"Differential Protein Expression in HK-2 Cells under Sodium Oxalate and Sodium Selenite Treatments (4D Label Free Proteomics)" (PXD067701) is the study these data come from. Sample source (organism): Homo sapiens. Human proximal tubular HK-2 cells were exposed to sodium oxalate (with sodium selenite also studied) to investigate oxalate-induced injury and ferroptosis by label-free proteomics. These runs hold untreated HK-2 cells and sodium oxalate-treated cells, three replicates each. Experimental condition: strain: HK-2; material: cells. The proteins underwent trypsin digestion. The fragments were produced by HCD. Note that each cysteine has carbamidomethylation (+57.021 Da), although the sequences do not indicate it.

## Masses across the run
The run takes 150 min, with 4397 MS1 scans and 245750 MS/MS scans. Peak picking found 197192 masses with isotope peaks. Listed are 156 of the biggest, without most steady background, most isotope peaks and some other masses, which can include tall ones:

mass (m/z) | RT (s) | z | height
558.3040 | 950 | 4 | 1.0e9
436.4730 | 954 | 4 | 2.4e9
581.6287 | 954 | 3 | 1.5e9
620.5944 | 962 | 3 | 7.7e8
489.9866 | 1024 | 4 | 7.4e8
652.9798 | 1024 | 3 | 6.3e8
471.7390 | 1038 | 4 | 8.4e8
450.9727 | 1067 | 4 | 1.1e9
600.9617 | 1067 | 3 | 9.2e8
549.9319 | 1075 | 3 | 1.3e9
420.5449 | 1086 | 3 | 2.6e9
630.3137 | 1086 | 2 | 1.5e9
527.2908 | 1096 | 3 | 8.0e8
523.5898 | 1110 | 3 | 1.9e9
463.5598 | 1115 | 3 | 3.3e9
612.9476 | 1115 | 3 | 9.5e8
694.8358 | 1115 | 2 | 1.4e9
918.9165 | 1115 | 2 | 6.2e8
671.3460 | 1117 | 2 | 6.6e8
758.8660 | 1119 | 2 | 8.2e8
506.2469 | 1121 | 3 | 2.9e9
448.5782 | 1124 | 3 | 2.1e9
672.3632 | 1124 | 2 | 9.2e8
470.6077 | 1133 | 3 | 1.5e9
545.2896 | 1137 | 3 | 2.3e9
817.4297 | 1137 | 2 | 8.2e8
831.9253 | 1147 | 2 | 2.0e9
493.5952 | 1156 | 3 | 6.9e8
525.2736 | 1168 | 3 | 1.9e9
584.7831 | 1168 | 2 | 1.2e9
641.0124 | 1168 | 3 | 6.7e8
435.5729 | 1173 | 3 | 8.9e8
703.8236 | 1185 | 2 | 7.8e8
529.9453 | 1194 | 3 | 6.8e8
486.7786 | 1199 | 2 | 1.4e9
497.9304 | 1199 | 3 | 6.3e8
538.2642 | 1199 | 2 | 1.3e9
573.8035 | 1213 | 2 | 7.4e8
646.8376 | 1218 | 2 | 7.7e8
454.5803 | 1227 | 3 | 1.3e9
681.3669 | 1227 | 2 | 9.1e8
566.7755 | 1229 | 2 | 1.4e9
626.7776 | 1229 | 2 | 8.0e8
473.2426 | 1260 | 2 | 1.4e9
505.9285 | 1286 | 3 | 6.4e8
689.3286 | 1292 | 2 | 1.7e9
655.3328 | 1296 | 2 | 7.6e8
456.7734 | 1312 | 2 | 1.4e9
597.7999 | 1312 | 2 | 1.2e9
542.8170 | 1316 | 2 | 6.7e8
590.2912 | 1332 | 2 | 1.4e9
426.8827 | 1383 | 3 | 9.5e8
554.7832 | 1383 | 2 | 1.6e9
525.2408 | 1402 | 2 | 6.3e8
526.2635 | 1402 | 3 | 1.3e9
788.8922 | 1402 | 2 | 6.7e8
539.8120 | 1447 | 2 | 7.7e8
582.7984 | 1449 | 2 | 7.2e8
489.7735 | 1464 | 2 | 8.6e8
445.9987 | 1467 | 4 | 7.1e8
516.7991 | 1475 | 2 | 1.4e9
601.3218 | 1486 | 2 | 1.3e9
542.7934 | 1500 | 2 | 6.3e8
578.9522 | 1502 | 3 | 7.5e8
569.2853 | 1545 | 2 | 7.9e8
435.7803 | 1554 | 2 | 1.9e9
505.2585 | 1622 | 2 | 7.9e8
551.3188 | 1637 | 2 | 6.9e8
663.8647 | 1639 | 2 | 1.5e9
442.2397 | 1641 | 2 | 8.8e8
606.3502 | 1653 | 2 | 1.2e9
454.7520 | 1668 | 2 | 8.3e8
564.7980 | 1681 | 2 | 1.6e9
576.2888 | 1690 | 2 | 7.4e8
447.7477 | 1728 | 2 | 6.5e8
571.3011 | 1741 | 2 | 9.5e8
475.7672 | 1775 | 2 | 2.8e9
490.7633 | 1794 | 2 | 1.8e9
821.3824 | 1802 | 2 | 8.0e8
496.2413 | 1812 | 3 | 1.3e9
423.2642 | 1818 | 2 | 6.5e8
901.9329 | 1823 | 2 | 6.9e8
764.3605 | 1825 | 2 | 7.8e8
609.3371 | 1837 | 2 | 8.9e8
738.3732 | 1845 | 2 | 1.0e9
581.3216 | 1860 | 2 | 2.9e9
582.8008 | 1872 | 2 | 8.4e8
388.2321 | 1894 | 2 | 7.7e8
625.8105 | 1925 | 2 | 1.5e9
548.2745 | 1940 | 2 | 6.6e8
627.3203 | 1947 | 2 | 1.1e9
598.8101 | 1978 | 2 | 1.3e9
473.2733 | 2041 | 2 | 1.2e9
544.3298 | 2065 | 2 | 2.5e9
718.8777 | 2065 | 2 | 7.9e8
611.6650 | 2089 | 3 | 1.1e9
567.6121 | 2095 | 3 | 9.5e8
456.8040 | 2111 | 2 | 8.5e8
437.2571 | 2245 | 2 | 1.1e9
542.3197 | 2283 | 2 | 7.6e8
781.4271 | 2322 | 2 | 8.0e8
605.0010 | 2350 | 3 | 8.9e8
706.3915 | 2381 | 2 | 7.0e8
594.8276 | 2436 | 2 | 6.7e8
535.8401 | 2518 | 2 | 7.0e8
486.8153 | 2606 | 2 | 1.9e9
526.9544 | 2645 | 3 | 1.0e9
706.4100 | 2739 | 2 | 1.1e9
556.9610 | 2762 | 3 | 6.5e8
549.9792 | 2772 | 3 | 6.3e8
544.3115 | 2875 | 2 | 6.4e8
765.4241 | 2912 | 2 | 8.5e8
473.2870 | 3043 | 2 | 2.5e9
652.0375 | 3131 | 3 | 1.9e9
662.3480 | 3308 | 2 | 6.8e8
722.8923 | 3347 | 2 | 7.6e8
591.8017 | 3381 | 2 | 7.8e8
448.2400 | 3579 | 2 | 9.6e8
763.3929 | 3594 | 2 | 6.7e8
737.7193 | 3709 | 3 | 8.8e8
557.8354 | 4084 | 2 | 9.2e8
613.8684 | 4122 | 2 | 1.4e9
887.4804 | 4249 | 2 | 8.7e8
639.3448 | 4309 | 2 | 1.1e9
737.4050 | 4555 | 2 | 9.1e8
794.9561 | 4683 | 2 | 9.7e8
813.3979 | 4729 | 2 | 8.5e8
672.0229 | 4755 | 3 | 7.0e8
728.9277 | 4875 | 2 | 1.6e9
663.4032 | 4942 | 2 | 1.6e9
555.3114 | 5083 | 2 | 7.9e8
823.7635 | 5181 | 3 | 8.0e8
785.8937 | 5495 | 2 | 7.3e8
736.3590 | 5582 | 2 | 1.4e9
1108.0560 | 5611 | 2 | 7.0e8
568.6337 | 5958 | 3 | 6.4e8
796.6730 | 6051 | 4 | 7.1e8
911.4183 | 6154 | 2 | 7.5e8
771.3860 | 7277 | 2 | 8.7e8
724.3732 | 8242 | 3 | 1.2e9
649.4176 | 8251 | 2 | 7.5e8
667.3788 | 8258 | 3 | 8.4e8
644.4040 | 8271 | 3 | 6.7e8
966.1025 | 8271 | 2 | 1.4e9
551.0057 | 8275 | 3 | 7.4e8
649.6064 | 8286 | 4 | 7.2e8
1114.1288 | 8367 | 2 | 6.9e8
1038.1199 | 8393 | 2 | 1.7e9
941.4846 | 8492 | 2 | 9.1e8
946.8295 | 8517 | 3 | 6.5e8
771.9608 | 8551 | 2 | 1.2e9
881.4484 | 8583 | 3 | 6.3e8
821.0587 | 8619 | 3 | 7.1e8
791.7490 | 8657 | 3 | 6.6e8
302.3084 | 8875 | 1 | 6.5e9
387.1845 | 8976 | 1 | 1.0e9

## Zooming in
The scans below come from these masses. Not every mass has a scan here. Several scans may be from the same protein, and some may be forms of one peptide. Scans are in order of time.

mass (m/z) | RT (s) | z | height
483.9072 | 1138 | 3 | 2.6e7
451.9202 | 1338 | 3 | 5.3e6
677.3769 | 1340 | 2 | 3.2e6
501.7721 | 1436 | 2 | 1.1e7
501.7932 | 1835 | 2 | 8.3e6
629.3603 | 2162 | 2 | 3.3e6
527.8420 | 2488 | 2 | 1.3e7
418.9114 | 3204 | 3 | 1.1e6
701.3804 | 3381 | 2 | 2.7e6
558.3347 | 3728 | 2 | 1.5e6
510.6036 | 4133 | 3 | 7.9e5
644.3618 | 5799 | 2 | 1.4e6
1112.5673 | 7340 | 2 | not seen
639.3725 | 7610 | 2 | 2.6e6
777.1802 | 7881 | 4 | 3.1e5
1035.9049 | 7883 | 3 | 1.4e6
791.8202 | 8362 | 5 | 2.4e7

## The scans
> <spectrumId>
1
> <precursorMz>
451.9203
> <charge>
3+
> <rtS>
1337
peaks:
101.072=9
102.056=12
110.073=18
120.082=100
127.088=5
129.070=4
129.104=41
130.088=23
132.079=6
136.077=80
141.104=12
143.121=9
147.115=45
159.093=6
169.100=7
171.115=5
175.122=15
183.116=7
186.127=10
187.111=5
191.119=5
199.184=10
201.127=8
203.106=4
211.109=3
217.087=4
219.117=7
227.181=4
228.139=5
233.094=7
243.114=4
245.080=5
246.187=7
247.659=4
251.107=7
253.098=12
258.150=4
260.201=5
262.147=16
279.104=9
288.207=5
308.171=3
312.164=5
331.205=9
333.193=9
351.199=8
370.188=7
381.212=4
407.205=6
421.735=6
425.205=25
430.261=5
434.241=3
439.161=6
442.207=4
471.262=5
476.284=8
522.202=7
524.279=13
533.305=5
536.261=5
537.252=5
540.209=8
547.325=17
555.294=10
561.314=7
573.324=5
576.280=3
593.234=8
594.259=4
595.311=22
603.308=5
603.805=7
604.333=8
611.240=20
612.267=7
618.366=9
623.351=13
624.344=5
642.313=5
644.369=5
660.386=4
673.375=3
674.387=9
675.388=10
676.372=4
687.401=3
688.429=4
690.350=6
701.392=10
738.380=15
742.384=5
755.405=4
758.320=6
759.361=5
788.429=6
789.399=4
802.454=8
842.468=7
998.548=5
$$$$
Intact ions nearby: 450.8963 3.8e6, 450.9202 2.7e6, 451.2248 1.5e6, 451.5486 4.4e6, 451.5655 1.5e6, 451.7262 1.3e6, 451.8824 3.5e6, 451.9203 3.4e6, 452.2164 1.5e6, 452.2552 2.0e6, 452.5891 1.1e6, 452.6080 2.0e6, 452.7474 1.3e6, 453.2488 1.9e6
Proposed peptide: INQGVSHALTWK, probability 99%
Source protein: Importin-7 (IPO7, O95373)
Ion assignments:
- 147.115: y1
- 333.193: y2
- 434.241: y3
- 547.325: y4
- 618.366: y5
- 755.405: y6
- 842.468: y7
- 421.735: y7++
- 471.262: y8++
- 998.548: y9
- 228.139: b2
- 129.104: y1-H2O
- 130.088: y1-NH3
- 738.380: y6-NH3
- 555.294: y10-NH3++
- 211.109: b2-NH3
- 789.399: b8-H2O
- 595.311: b11-H2O++
- 101.072: immonium Q
- 110.073: immonium H
- 159.093: immonium W

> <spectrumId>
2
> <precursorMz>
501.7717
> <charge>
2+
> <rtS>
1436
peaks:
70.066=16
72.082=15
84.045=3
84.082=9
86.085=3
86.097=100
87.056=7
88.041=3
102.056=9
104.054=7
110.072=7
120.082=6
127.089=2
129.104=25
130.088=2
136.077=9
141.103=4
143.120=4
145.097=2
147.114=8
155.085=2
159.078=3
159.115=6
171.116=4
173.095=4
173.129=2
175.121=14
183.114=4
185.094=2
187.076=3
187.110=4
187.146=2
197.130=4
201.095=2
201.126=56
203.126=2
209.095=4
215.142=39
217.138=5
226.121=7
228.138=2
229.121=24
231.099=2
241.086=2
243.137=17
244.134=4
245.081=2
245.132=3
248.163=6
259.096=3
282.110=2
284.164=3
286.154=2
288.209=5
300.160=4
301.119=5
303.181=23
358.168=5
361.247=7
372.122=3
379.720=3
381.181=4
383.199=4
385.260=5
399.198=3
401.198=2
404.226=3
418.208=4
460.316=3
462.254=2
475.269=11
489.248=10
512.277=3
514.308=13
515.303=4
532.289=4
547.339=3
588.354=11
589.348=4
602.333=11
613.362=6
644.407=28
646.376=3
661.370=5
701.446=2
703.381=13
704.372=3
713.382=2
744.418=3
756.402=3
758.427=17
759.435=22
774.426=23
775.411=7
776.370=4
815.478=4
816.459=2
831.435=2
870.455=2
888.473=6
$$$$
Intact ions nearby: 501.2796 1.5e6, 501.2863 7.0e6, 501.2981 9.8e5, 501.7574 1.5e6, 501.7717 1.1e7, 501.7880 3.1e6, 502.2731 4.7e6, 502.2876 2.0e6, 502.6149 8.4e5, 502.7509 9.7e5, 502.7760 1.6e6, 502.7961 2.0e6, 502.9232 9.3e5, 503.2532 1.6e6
Proposed peptide: DIATLADQR, probability 99%
Source protein: Importin-7 (IPO7, O95373)
Ion assignments:
- 175.121: y1
- 303.181: y2
- 418.208: y3
- 489.248: y4
- 245.132: y4++
- 602.333: y5
- 703.381: y6
- 774.426: y7
- 229.121: b2
- 300.160: b3
- 286.154: y2-NH3
- 756.402: y7-H2O
- 383.199: b4-H2O
- 88.041: a1
- 201.126: a2
- 84.045: immonium Q-NH3
- 86.097: immonium L/I

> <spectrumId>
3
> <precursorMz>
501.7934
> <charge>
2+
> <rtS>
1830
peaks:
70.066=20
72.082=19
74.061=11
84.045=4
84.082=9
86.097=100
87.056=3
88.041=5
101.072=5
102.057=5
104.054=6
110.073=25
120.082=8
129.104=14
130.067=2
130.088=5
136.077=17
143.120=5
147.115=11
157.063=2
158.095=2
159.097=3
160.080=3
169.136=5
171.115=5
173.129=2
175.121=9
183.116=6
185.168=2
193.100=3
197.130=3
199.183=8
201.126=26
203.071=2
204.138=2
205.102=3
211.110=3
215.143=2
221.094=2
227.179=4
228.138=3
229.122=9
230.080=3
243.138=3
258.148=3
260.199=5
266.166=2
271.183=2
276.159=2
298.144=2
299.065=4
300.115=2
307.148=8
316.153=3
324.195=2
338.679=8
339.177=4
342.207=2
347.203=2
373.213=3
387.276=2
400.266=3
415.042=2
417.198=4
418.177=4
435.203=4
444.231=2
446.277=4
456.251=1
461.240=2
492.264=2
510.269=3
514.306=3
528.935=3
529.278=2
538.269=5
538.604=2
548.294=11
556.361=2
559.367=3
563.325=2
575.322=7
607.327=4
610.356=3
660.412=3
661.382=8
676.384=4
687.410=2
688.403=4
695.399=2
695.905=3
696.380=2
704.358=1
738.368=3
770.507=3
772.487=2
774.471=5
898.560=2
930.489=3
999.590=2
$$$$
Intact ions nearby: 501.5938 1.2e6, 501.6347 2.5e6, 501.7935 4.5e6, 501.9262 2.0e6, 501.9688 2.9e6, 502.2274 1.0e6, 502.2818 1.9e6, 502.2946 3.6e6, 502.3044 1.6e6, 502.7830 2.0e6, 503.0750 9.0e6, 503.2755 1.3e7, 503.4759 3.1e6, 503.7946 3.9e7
Proposed peptide: EVIILQCK, probability 90%
Source protein: Importin-7 (IPO7, O95373) (or a close relative)
Ion assignments:
- 147.115: y1
- 307.148: y2
- 435.203: y3
- 548.294: y4
- 661.382: y5
- 774.471: y6
- 229.122: b2
- 342.207: b3
- 129.104: y1-H2O
- 130.088: y1-NH3
- 417.198: y3-H2O
- 418.177: y3-NH3
- 211.110: b2-H2O
- 324.195: b3-H2O
- 102.057: a1
- 201.126: a2
- 72.082: immonium V
- 84.045: immonium E-H2O
- 84.082: immonium K-NH3
- 86.097: immonium L/I
- 101.072: immonium Q

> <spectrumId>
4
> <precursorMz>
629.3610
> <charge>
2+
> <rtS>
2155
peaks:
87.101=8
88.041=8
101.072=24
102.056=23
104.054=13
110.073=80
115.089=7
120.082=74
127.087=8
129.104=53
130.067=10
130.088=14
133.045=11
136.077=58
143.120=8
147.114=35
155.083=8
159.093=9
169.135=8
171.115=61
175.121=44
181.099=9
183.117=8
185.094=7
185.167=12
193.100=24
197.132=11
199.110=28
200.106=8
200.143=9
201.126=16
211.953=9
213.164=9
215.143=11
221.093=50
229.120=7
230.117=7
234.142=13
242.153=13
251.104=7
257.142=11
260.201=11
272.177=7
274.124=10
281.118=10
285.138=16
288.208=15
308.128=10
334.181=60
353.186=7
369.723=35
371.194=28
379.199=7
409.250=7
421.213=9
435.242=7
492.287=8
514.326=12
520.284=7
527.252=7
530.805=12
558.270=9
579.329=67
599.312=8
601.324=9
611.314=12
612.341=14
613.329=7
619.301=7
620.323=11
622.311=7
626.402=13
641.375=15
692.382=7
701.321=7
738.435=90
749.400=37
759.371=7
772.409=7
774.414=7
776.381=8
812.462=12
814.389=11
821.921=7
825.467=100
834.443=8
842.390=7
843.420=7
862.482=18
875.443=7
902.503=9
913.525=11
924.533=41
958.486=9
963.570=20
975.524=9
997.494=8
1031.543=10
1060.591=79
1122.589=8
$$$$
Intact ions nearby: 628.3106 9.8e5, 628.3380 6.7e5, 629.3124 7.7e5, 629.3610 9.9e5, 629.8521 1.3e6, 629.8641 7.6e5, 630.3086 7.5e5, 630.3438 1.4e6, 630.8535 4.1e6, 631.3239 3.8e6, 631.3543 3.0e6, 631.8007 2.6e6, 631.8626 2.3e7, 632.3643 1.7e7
Proposed peptide: GYLVSPPQQIR, probability 99%
Source protein: E3 ubiquitin-protein ligase RBBP6 (RBBP6, Q7Z6E9)
Ion assignments:
- 175.121: y1
- 288.208: y2
- 641.375: y5
- 738.435: y6
- 369.723: y6++
- 825.467: y7
- 924.533: y8
- 221.093: b2
- 334.181: b3
- 520.284: b5
- 599.312: b6-H2O
- 193.100: a2
- 492.287: a5
- 101.072: immonium Q
- 136.077: immonium Y

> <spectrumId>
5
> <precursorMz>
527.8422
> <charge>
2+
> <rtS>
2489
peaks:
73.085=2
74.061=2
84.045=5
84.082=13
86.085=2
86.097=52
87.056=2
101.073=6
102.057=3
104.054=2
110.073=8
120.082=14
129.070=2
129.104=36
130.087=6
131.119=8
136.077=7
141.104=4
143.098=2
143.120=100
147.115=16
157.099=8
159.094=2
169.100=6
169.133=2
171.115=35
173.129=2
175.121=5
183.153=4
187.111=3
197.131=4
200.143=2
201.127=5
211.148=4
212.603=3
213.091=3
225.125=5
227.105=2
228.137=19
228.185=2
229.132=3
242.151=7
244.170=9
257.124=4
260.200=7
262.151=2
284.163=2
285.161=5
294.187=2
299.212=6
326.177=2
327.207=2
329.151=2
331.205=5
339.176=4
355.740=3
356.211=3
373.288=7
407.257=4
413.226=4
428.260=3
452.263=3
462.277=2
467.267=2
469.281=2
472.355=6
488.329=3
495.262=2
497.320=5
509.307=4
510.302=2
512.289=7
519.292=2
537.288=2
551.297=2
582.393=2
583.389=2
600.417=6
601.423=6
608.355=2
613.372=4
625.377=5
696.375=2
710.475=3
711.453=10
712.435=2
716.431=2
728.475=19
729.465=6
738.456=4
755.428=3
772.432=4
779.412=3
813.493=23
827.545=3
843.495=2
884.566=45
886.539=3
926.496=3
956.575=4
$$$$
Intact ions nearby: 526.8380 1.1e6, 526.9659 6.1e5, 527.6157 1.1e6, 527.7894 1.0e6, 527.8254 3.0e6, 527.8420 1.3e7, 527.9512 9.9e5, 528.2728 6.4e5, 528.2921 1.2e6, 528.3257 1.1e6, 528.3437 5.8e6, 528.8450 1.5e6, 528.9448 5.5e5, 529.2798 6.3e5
Proposed peptide: AVGVQQVLLK, probability 99%
Source protein: Importin-7 (IPO7, O95373)
Ion assignments:
- 147.115: y1
- 260.200: y2
- 373.288: y3
- 472.355: y4
- 600.417: y5
- 728.475: y6
- 827.545: y7
- 884.566: y8
- 171.115: b2
- 228.137: b3
- 327.207: b4
- 129.104: y1-H2O
- 130.087: y1-NH3
- 583.389: y5-NH3
- 711.453: y6-NH3
- 143.120: a2
- 200.143: a3
- 299.212: a4
- 157.099: int VG
- 285.161: int GVQ
- 469.281: int QQVL
- 84.045: immonium Q-NH3
- 84.082: immonium K-NH3
- 86.097: immonium L/I
- 101.073: immonium Q

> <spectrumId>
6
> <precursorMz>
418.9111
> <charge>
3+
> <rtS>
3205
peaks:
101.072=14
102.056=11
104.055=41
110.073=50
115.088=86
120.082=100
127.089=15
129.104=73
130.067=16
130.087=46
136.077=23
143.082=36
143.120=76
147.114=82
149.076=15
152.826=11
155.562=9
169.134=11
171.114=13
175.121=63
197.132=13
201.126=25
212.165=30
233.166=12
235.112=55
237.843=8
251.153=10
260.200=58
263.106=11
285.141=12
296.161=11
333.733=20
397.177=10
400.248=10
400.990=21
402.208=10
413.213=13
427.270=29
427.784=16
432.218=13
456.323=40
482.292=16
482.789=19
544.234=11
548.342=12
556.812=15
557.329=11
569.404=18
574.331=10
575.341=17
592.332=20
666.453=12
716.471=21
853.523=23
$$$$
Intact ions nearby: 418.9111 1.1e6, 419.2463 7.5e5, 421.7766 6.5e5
Proposed peptide: AAMQHFLPVLK, probability 99%
Source protein: Importin-7 (IPO7, O95373)
Ion assignments:
- 147.114: y1
- 260.200: y2
- 456.323: y4
- 569.404: y5
- 716.471: y6
- 853.523: y7
- 427.270: y7++
- 556.812: y9++
- 592.332: y10++
- 143.082: b2
- 129.104: y1-H2O
- 130.087: y1-NH3
- 482.789: y8-NH3++
- 115.088: a2
- 544.234: int MQHF
- 101.072: immonium Q
- 104.055: immonium M
- 110.073: immonium H
- 120.082: immonium F

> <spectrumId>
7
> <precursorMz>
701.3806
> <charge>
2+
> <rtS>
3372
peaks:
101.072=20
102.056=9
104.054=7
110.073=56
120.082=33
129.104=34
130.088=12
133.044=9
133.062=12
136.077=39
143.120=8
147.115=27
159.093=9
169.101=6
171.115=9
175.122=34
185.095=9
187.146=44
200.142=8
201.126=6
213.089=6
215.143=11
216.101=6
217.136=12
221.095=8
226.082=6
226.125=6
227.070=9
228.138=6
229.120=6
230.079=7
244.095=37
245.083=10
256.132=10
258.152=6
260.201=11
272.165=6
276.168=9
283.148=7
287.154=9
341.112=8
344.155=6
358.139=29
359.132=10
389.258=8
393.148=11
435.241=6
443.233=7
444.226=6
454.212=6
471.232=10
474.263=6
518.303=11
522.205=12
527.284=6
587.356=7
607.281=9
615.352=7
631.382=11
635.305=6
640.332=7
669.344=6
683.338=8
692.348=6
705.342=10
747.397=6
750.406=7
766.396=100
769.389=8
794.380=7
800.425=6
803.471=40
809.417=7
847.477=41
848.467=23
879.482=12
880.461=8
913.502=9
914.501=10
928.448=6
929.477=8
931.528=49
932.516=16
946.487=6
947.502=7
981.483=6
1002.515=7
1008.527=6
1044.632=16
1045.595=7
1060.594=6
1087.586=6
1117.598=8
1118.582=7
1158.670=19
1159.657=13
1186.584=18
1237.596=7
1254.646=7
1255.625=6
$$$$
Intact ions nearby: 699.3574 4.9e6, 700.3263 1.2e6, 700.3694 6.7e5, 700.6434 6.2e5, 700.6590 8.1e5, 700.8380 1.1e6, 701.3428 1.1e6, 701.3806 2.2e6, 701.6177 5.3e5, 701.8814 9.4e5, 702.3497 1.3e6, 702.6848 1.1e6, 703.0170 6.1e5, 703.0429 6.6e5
Proposed peptide: DQNLQTALELTR, probability 99%
Source protein: Importin-7 (IPO7, O95373)
Ion assignments:
- 175.122: y1
- 276.168: y2
- 389.258: y3
- 518.303: y4
- 631.382: y5
- 803.471: y7
- 931.528: y8
- 1044.632: y9
- 1158.670: y10
- 244.095: b2
- 358.139: b3
- 471.232: b4
- 258.152: y2-H2O
- 913.502: y8-H2O
- 914.501: y8-NH3
- 226.082: b2-H2O
- 227.070: b2-NH3
- 341.112: b3-NH3
- 216.101: a2
- 101.072: immonium Q
- 102.056: immonium E

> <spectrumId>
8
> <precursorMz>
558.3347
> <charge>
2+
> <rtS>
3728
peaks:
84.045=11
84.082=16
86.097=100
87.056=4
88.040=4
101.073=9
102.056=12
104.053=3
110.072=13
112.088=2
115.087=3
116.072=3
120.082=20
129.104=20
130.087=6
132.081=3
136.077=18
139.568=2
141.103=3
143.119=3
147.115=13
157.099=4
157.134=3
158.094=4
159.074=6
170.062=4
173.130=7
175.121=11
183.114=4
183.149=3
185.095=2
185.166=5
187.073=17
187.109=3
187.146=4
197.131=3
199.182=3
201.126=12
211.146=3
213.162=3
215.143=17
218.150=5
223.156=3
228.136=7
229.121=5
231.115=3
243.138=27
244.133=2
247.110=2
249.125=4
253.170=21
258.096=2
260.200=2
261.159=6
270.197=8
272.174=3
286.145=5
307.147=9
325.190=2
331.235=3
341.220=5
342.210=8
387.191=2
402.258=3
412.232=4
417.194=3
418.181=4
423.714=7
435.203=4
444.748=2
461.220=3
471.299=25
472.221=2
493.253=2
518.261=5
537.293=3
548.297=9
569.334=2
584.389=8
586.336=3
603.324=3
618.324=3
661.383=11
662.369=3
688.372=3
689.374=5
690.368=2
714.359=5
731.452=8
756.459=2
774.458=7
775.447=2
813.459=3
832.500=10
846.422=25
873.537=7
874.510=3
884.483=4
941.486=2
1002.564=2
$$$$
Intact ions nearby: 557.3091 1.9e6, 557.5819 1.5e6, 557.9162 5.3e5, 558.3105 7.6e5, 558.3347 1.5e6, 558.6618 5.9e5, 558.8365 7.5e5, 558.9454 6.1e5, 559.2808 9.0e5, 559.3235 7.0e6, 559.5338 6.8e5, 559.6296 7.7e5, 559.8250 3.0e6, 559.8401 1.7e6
Against scan 3, the neutral mass is about 113.08 Da heavier. Recurring here: scan 3's y1, y2, y3, y4, y5 and y6. Shifted by that mass: that scan's b2 to 342.210 (b3 here).
Proposed peptide: LEVIILQCK, probability 99%
Source protein: Importin-7 (IPO7, O95373) (or a close relative)
Ion assignments:
- 147.115: y1
- 307.147: y2
- 435.203: y3
- 548.297: y4
- 661.383: y5
- 774.458: y6
- 873.537: y7
- 1002.564: y8
- 243.138: b2
- 342.210: b3
- 129.104: y1-H2O
- 130.087: y1-NH3
- 417.194: y3-H2O
- 418.181: y3-NH3
- 215.143: a2
- 84.045: immonium E-H2O
- 84.082: immonium K-NH3
- 86.097: immonium L/I
- 101.073: immonium Q
- 102.056: immonium E

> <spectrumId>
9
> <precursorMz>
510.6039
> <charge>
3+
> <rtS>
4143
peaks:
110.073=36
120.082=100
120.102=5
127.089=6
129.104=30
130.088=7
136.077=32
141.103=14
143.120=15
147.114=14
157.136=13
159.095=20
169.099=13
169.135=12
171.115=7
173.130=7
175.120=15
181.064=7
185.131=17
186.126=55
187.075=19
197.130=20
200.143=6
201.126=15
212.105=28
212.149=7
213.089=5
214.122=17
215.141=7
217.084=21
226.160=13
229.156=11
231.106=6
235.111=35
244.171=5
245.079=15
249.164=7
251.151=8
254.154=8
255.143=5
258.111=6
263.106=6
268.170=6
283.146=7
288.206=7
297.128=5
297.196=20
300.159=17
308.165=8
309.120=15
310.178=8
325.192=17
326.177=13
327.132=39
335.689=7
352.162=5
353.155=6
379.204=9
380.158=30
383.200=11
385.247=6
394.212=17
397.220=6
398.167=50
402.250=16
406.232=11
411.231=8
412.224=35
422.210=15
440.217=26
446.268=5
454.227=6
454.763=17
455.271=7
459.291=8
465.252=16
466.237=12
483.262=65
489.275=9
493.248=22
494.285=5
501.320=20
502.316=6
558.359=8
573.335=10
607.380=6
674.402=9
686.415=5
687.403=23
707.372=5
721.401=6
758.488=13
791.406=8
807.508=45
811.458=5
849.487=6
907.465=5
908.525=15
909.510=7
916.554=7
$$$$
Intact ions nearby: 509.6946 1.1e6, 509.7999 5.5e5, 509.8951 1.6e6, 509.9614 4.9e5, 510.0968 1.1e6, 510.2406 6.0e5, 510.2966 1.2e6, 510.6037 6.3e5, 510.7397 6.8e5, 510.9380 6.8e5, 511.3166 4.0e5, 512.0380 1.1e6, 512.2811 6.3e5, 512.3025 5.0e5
Proposed peptide: DELYTPHSWLLR, probability 65% / something unlisted, probability 35%
Source protein: Lanosterol synthase (LSS, P48449), if the peptide is right
Ion assignments:
- 175.120: y1
- 288.206: y2
- 674.402: y5
- 811.458: y6
- 406.232: y6++
- 908.525: y7
- 454.763: y7++
- 245.079: b2
- 217.084: a2
- 110.073: immonium H
- 136.077: immonium Y
- 159.095: immonium W

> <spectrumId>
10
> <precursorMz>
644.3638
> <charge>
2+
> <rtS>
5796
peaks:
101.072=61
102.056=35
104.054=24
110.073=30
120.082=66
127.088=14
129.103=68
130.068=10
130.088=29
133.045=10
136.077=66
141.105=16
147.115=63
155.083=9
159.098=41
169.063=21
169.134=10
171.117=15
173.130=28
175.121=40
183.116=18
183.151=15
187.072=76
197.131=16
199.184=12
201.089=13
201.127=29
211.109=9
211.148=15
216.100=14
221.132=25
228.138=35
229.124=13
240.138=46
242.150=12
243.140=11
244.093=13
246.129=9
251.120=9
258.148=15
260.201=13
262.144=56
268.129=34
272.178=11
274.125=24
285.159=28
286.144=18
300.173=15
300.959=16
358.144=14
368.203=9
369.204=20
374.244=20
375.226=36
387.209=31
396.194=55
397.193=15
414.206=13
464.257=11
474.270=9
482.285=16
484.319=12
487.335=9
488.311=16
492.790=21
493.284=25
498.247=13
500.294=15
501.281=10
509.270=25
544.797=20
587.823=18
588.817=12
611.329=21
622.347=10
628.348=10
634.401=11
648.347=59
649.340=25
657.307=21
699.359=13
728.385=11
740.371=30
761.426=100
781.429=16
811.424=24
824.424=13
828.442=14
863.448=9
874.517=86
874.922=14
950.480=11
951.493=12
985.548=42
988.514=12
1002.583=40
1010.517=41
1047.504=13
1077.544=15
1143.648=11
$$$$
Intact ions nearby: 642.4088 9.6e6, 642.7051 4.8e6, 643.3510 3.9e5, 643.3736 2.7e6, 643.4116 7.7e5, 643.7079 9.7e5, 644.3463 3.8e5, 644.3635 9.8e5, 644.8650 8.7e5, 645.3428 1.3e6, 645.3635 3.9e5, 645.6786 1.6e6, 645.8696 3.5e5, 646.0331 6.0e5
Proposed peptide: EGVQLLCLIDK, probability 99%
Source protein: WD repeat-containing protein 11 (WDR11, Q9BZH6)
Ion assignments:
- 147.115: y1
- 262.144: y2
- 375.226: y3
- 488.311: y4
- 648.347: y5
- 761.426: y6
- 874.517: y7
- 1002.583: y8
- 187.072: b2
- 286.144: b3
- 414.206: b4
- 129.103: y1-H2O
- 130.088: y1-NH3
- 985.548: y8-NH3
- 492.790: y8-H2O++
- 493.284: y8-NH3++
- 169.063: b2-H2O
- 268.129: b3-H2O
- 396.194: b4-H2O
- 509.270: b5-H2O
- 102.056: a1
- 258.148: a3
- 285.159: int GVQ
- 387.209: int LLC
- 500.294: int LLCL
- 101.072: immonium Q
- 133.045: immonium C(cam)

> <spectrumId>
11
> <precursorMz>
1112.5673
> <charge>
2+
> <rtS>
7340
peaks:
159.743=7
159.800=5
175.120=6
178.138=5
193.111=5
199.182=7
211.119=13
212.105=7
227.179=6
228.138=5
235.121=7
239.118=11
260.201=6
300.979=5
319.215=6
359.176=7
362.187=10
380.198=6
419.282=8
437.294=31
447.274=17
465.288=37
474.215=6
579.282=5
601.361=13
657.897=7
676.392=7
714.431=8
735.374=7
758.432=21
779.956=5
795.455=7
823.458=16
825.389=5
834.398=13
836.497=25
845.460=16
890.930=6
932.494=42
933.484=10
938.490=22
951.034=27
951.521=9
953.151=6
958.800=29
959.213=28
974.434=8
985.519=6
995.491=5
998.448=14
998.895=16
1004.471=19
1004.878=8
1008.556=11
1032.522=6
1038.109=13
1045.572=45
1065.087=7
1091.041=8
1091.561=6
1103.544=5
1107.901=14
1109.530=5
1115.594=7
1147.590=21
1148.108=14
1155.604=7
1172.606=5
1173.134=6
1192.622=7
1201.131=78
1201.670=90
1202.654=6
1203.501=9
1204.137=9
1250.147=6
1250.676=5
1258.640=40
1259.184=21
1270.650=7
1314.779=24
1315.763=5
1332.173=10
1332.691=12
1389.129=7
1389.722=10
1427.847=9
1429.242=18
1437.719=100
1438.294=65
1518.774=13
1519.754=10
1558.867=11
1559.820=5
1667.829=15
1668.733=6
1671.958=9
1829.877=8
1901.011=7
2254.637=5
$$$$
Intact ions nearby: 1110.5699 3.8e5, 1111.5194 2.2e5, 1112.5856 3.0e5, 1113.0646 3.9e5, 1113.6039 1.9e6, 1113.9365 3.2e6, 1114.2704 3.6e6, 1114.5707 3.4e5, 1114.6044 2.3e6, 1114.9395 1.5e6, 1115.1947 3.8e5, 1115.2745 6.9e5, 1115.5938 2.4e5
Proposed peptide: LNYDTVTFDGLHISLCDLK, probability 90%
Source protein: E3 ubiquitin-protein ligase RBBP6 (RBBP6, Q7Z6E9)
Ion assignments:
- 260.201: y2
- 735.374: y6
- 985.519: y8
- 1270.650: y11
- 1518.774: y13
- 228.138: b2
- 974.434: b17-NH3++
- 1103.544: precursor-H2O++

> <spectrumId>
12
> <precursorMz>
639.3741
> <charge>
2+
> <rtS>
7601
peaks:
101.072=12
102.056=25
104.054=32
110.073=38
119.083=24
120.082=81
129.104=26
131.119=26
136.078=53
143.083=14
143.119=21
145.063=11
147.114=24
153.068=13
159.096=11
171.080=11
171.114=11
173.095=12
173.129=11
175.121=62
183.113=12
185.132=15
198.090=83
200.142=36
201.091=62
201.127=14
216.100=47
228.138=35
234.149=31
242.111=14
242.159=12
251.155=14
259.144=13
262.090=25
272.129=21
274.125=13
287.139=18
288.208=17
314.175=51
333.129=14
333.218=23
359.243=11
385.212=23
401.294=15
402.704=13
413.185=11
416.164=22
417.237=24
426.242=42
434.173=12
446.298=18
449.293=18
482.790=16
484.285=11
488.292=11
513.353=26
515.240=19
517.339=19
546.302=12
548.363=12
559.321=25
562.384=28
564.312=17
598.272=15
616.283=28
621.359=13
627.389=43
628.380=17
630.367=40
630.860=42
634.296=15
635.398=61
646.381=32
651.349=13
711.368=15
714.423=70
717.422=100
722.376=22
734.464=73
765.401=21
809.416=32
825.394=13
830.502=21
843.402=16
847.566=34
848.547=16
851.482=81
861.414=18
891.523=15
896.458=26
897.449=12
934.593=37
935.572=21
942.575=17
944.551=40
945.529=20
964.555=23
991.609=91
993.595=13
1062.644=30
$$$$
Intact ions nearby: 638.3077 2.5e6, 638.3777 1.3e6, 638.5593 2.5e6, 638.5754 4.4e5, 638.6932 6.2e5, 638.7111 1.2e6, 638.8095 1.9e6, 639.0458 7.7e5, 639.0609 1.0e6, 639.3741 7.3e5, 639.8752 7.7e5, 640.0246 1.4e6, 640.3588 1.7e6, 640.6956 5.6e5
Proposed peptide: EAIIHSPELIR, probability 99%
Source protein: Importin-7 (IPO7, O95373)
Ion assignments:
- 175.121: y1
- 288.208: y2
- 401.294: y3
- 627.389: y5
- 714.423: y6
- 851.482: y7
- 426.242: y7++
- 964.555: y8
- 482.790: y8++
- 201.091: b2
- 314.175: b3
- 564.312: b5
- 651.349: b6
- 417.237: y7-H2O++
- 546.302: b5-H2O
- 102.056: a1
- 173.095: a2
- 630.367: precursor-H2O++
- 630.860: precursor-NH3++
- 110.073: immonium H

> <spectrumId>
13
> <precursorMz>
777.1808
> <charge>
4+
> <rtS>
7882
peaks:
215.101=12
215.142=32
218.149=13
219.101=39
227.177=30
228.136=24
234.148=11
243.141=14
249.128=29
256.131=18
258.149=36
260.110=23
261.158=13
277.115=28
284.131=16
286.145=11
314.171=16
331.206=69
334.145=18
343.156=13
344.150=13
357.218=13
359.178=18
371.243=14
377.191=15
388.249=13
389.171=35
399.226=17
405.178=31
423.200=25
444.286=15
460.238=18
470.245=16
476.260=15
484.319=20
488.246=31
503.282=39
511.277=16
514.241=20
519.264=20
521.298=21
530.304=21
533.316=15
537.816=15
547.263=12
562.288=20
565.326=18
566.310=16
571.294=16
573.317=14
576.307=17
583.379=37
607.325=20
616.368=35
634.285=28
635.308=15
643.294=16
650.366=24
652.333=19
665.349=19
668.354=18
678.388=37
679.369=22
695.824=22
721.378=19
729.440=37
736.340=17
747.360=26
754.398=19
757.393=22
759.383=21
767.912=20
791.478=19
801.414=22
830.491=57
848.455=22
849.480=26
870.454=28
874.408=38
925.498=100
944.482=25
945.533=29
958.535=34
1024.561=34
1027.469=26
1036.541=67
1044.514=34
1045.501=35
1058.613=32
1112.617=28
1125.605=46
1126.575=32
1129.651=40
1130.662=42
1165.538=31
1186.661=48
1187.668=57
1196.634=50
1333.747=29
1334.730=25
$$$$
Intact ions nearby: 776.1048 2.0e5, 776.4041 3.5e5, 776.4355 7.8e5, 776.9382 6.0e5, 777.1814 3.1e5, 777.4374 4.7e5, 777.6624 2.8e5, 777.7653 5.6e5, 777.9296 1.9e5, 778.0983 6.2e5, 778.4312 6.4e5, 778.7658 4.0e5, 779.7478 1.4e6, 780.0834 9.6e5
Proposed peptide: ILITQEKPSAEFITLNDCLQLAYLPSK, probability 90%
Source protein: WD repeat-containing protein 11 (WDR11, Q9BZH6)
Ion assignments:
- 234.148: y2
- 331.206: y3
- 444.286: y4
- 678.388: y6
- 791.478: y7
- 767.912: y13++
- 227.177: b2
- 679.369: b12++
- 314.171: y3-NH3
- 759.383: y13-NH3++

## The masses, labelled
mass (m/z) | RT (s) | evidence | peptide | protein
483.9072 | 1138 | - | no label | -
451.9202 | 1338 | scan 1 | INQGVSHALTWK | IPO7
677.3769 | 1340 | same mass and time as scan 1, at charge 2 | INQGVSHALTWK | IPO7
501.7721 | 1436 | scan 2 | DIATLADQR | IPO7
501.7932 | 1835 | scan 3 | EVIILQCK | IPO7 (or a close relative)
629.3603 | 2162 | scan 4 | GYLVSPPQQIR | RBBP6
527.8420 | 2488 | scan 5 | AVGVQQVLLK | IPO7
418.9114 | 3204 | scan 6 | AAMQHFLPVLK | IPO7
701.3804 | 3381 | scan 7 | DQNLQTALELTR | IPO7
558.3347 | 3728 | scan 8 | LEVIILQCK | IPO7 (or a close relative)
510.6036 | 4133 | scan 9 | DELYTPHSWLLR (uncertain) | LSS, if the peptide is right
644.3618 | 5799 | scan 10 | EGVQLLCLIDK | WDR11
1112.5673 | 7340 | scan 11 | LNYDTVTFDGLHISLCDLK | RBBP6
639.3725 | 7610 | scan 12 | EAIIHSPELIR | IPO7
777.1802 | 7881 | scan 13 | ILITQEKPSAEFITLNDCLQLAYLPSK | WDR11
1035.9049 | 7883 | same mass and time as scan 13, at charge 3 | ILITQEKPSAEFITLNDCLQLAYLPSK | WDR11
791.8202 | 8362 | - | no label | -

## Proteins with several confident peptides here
- Scans 1, 2, 3, 5, 6, 7, 8 and 12: 8 peptides of Importin-7 (IPO7, O95373). These scans cover residues 97-107, 172-182, 297-306, 329-340, 491-502, 742-750 and 994-1002 of its 1038 residues. 2 of the peptides could also come from a close relative.
- Scans 4 and 11: 2 peptides of E3 ubiquitin-protein ligase RBBP6 (RBBP6, Q7Z6E9). These scans cover residues 12-30 and 512-522 of its 1792 residues.
- Scans 10 and 13: 2 peptides of WD repeat-containing protein 11 (WDR11, Q9BZH6). These scans cover residues 230-256 and 1065-1075 of its 1224 residues.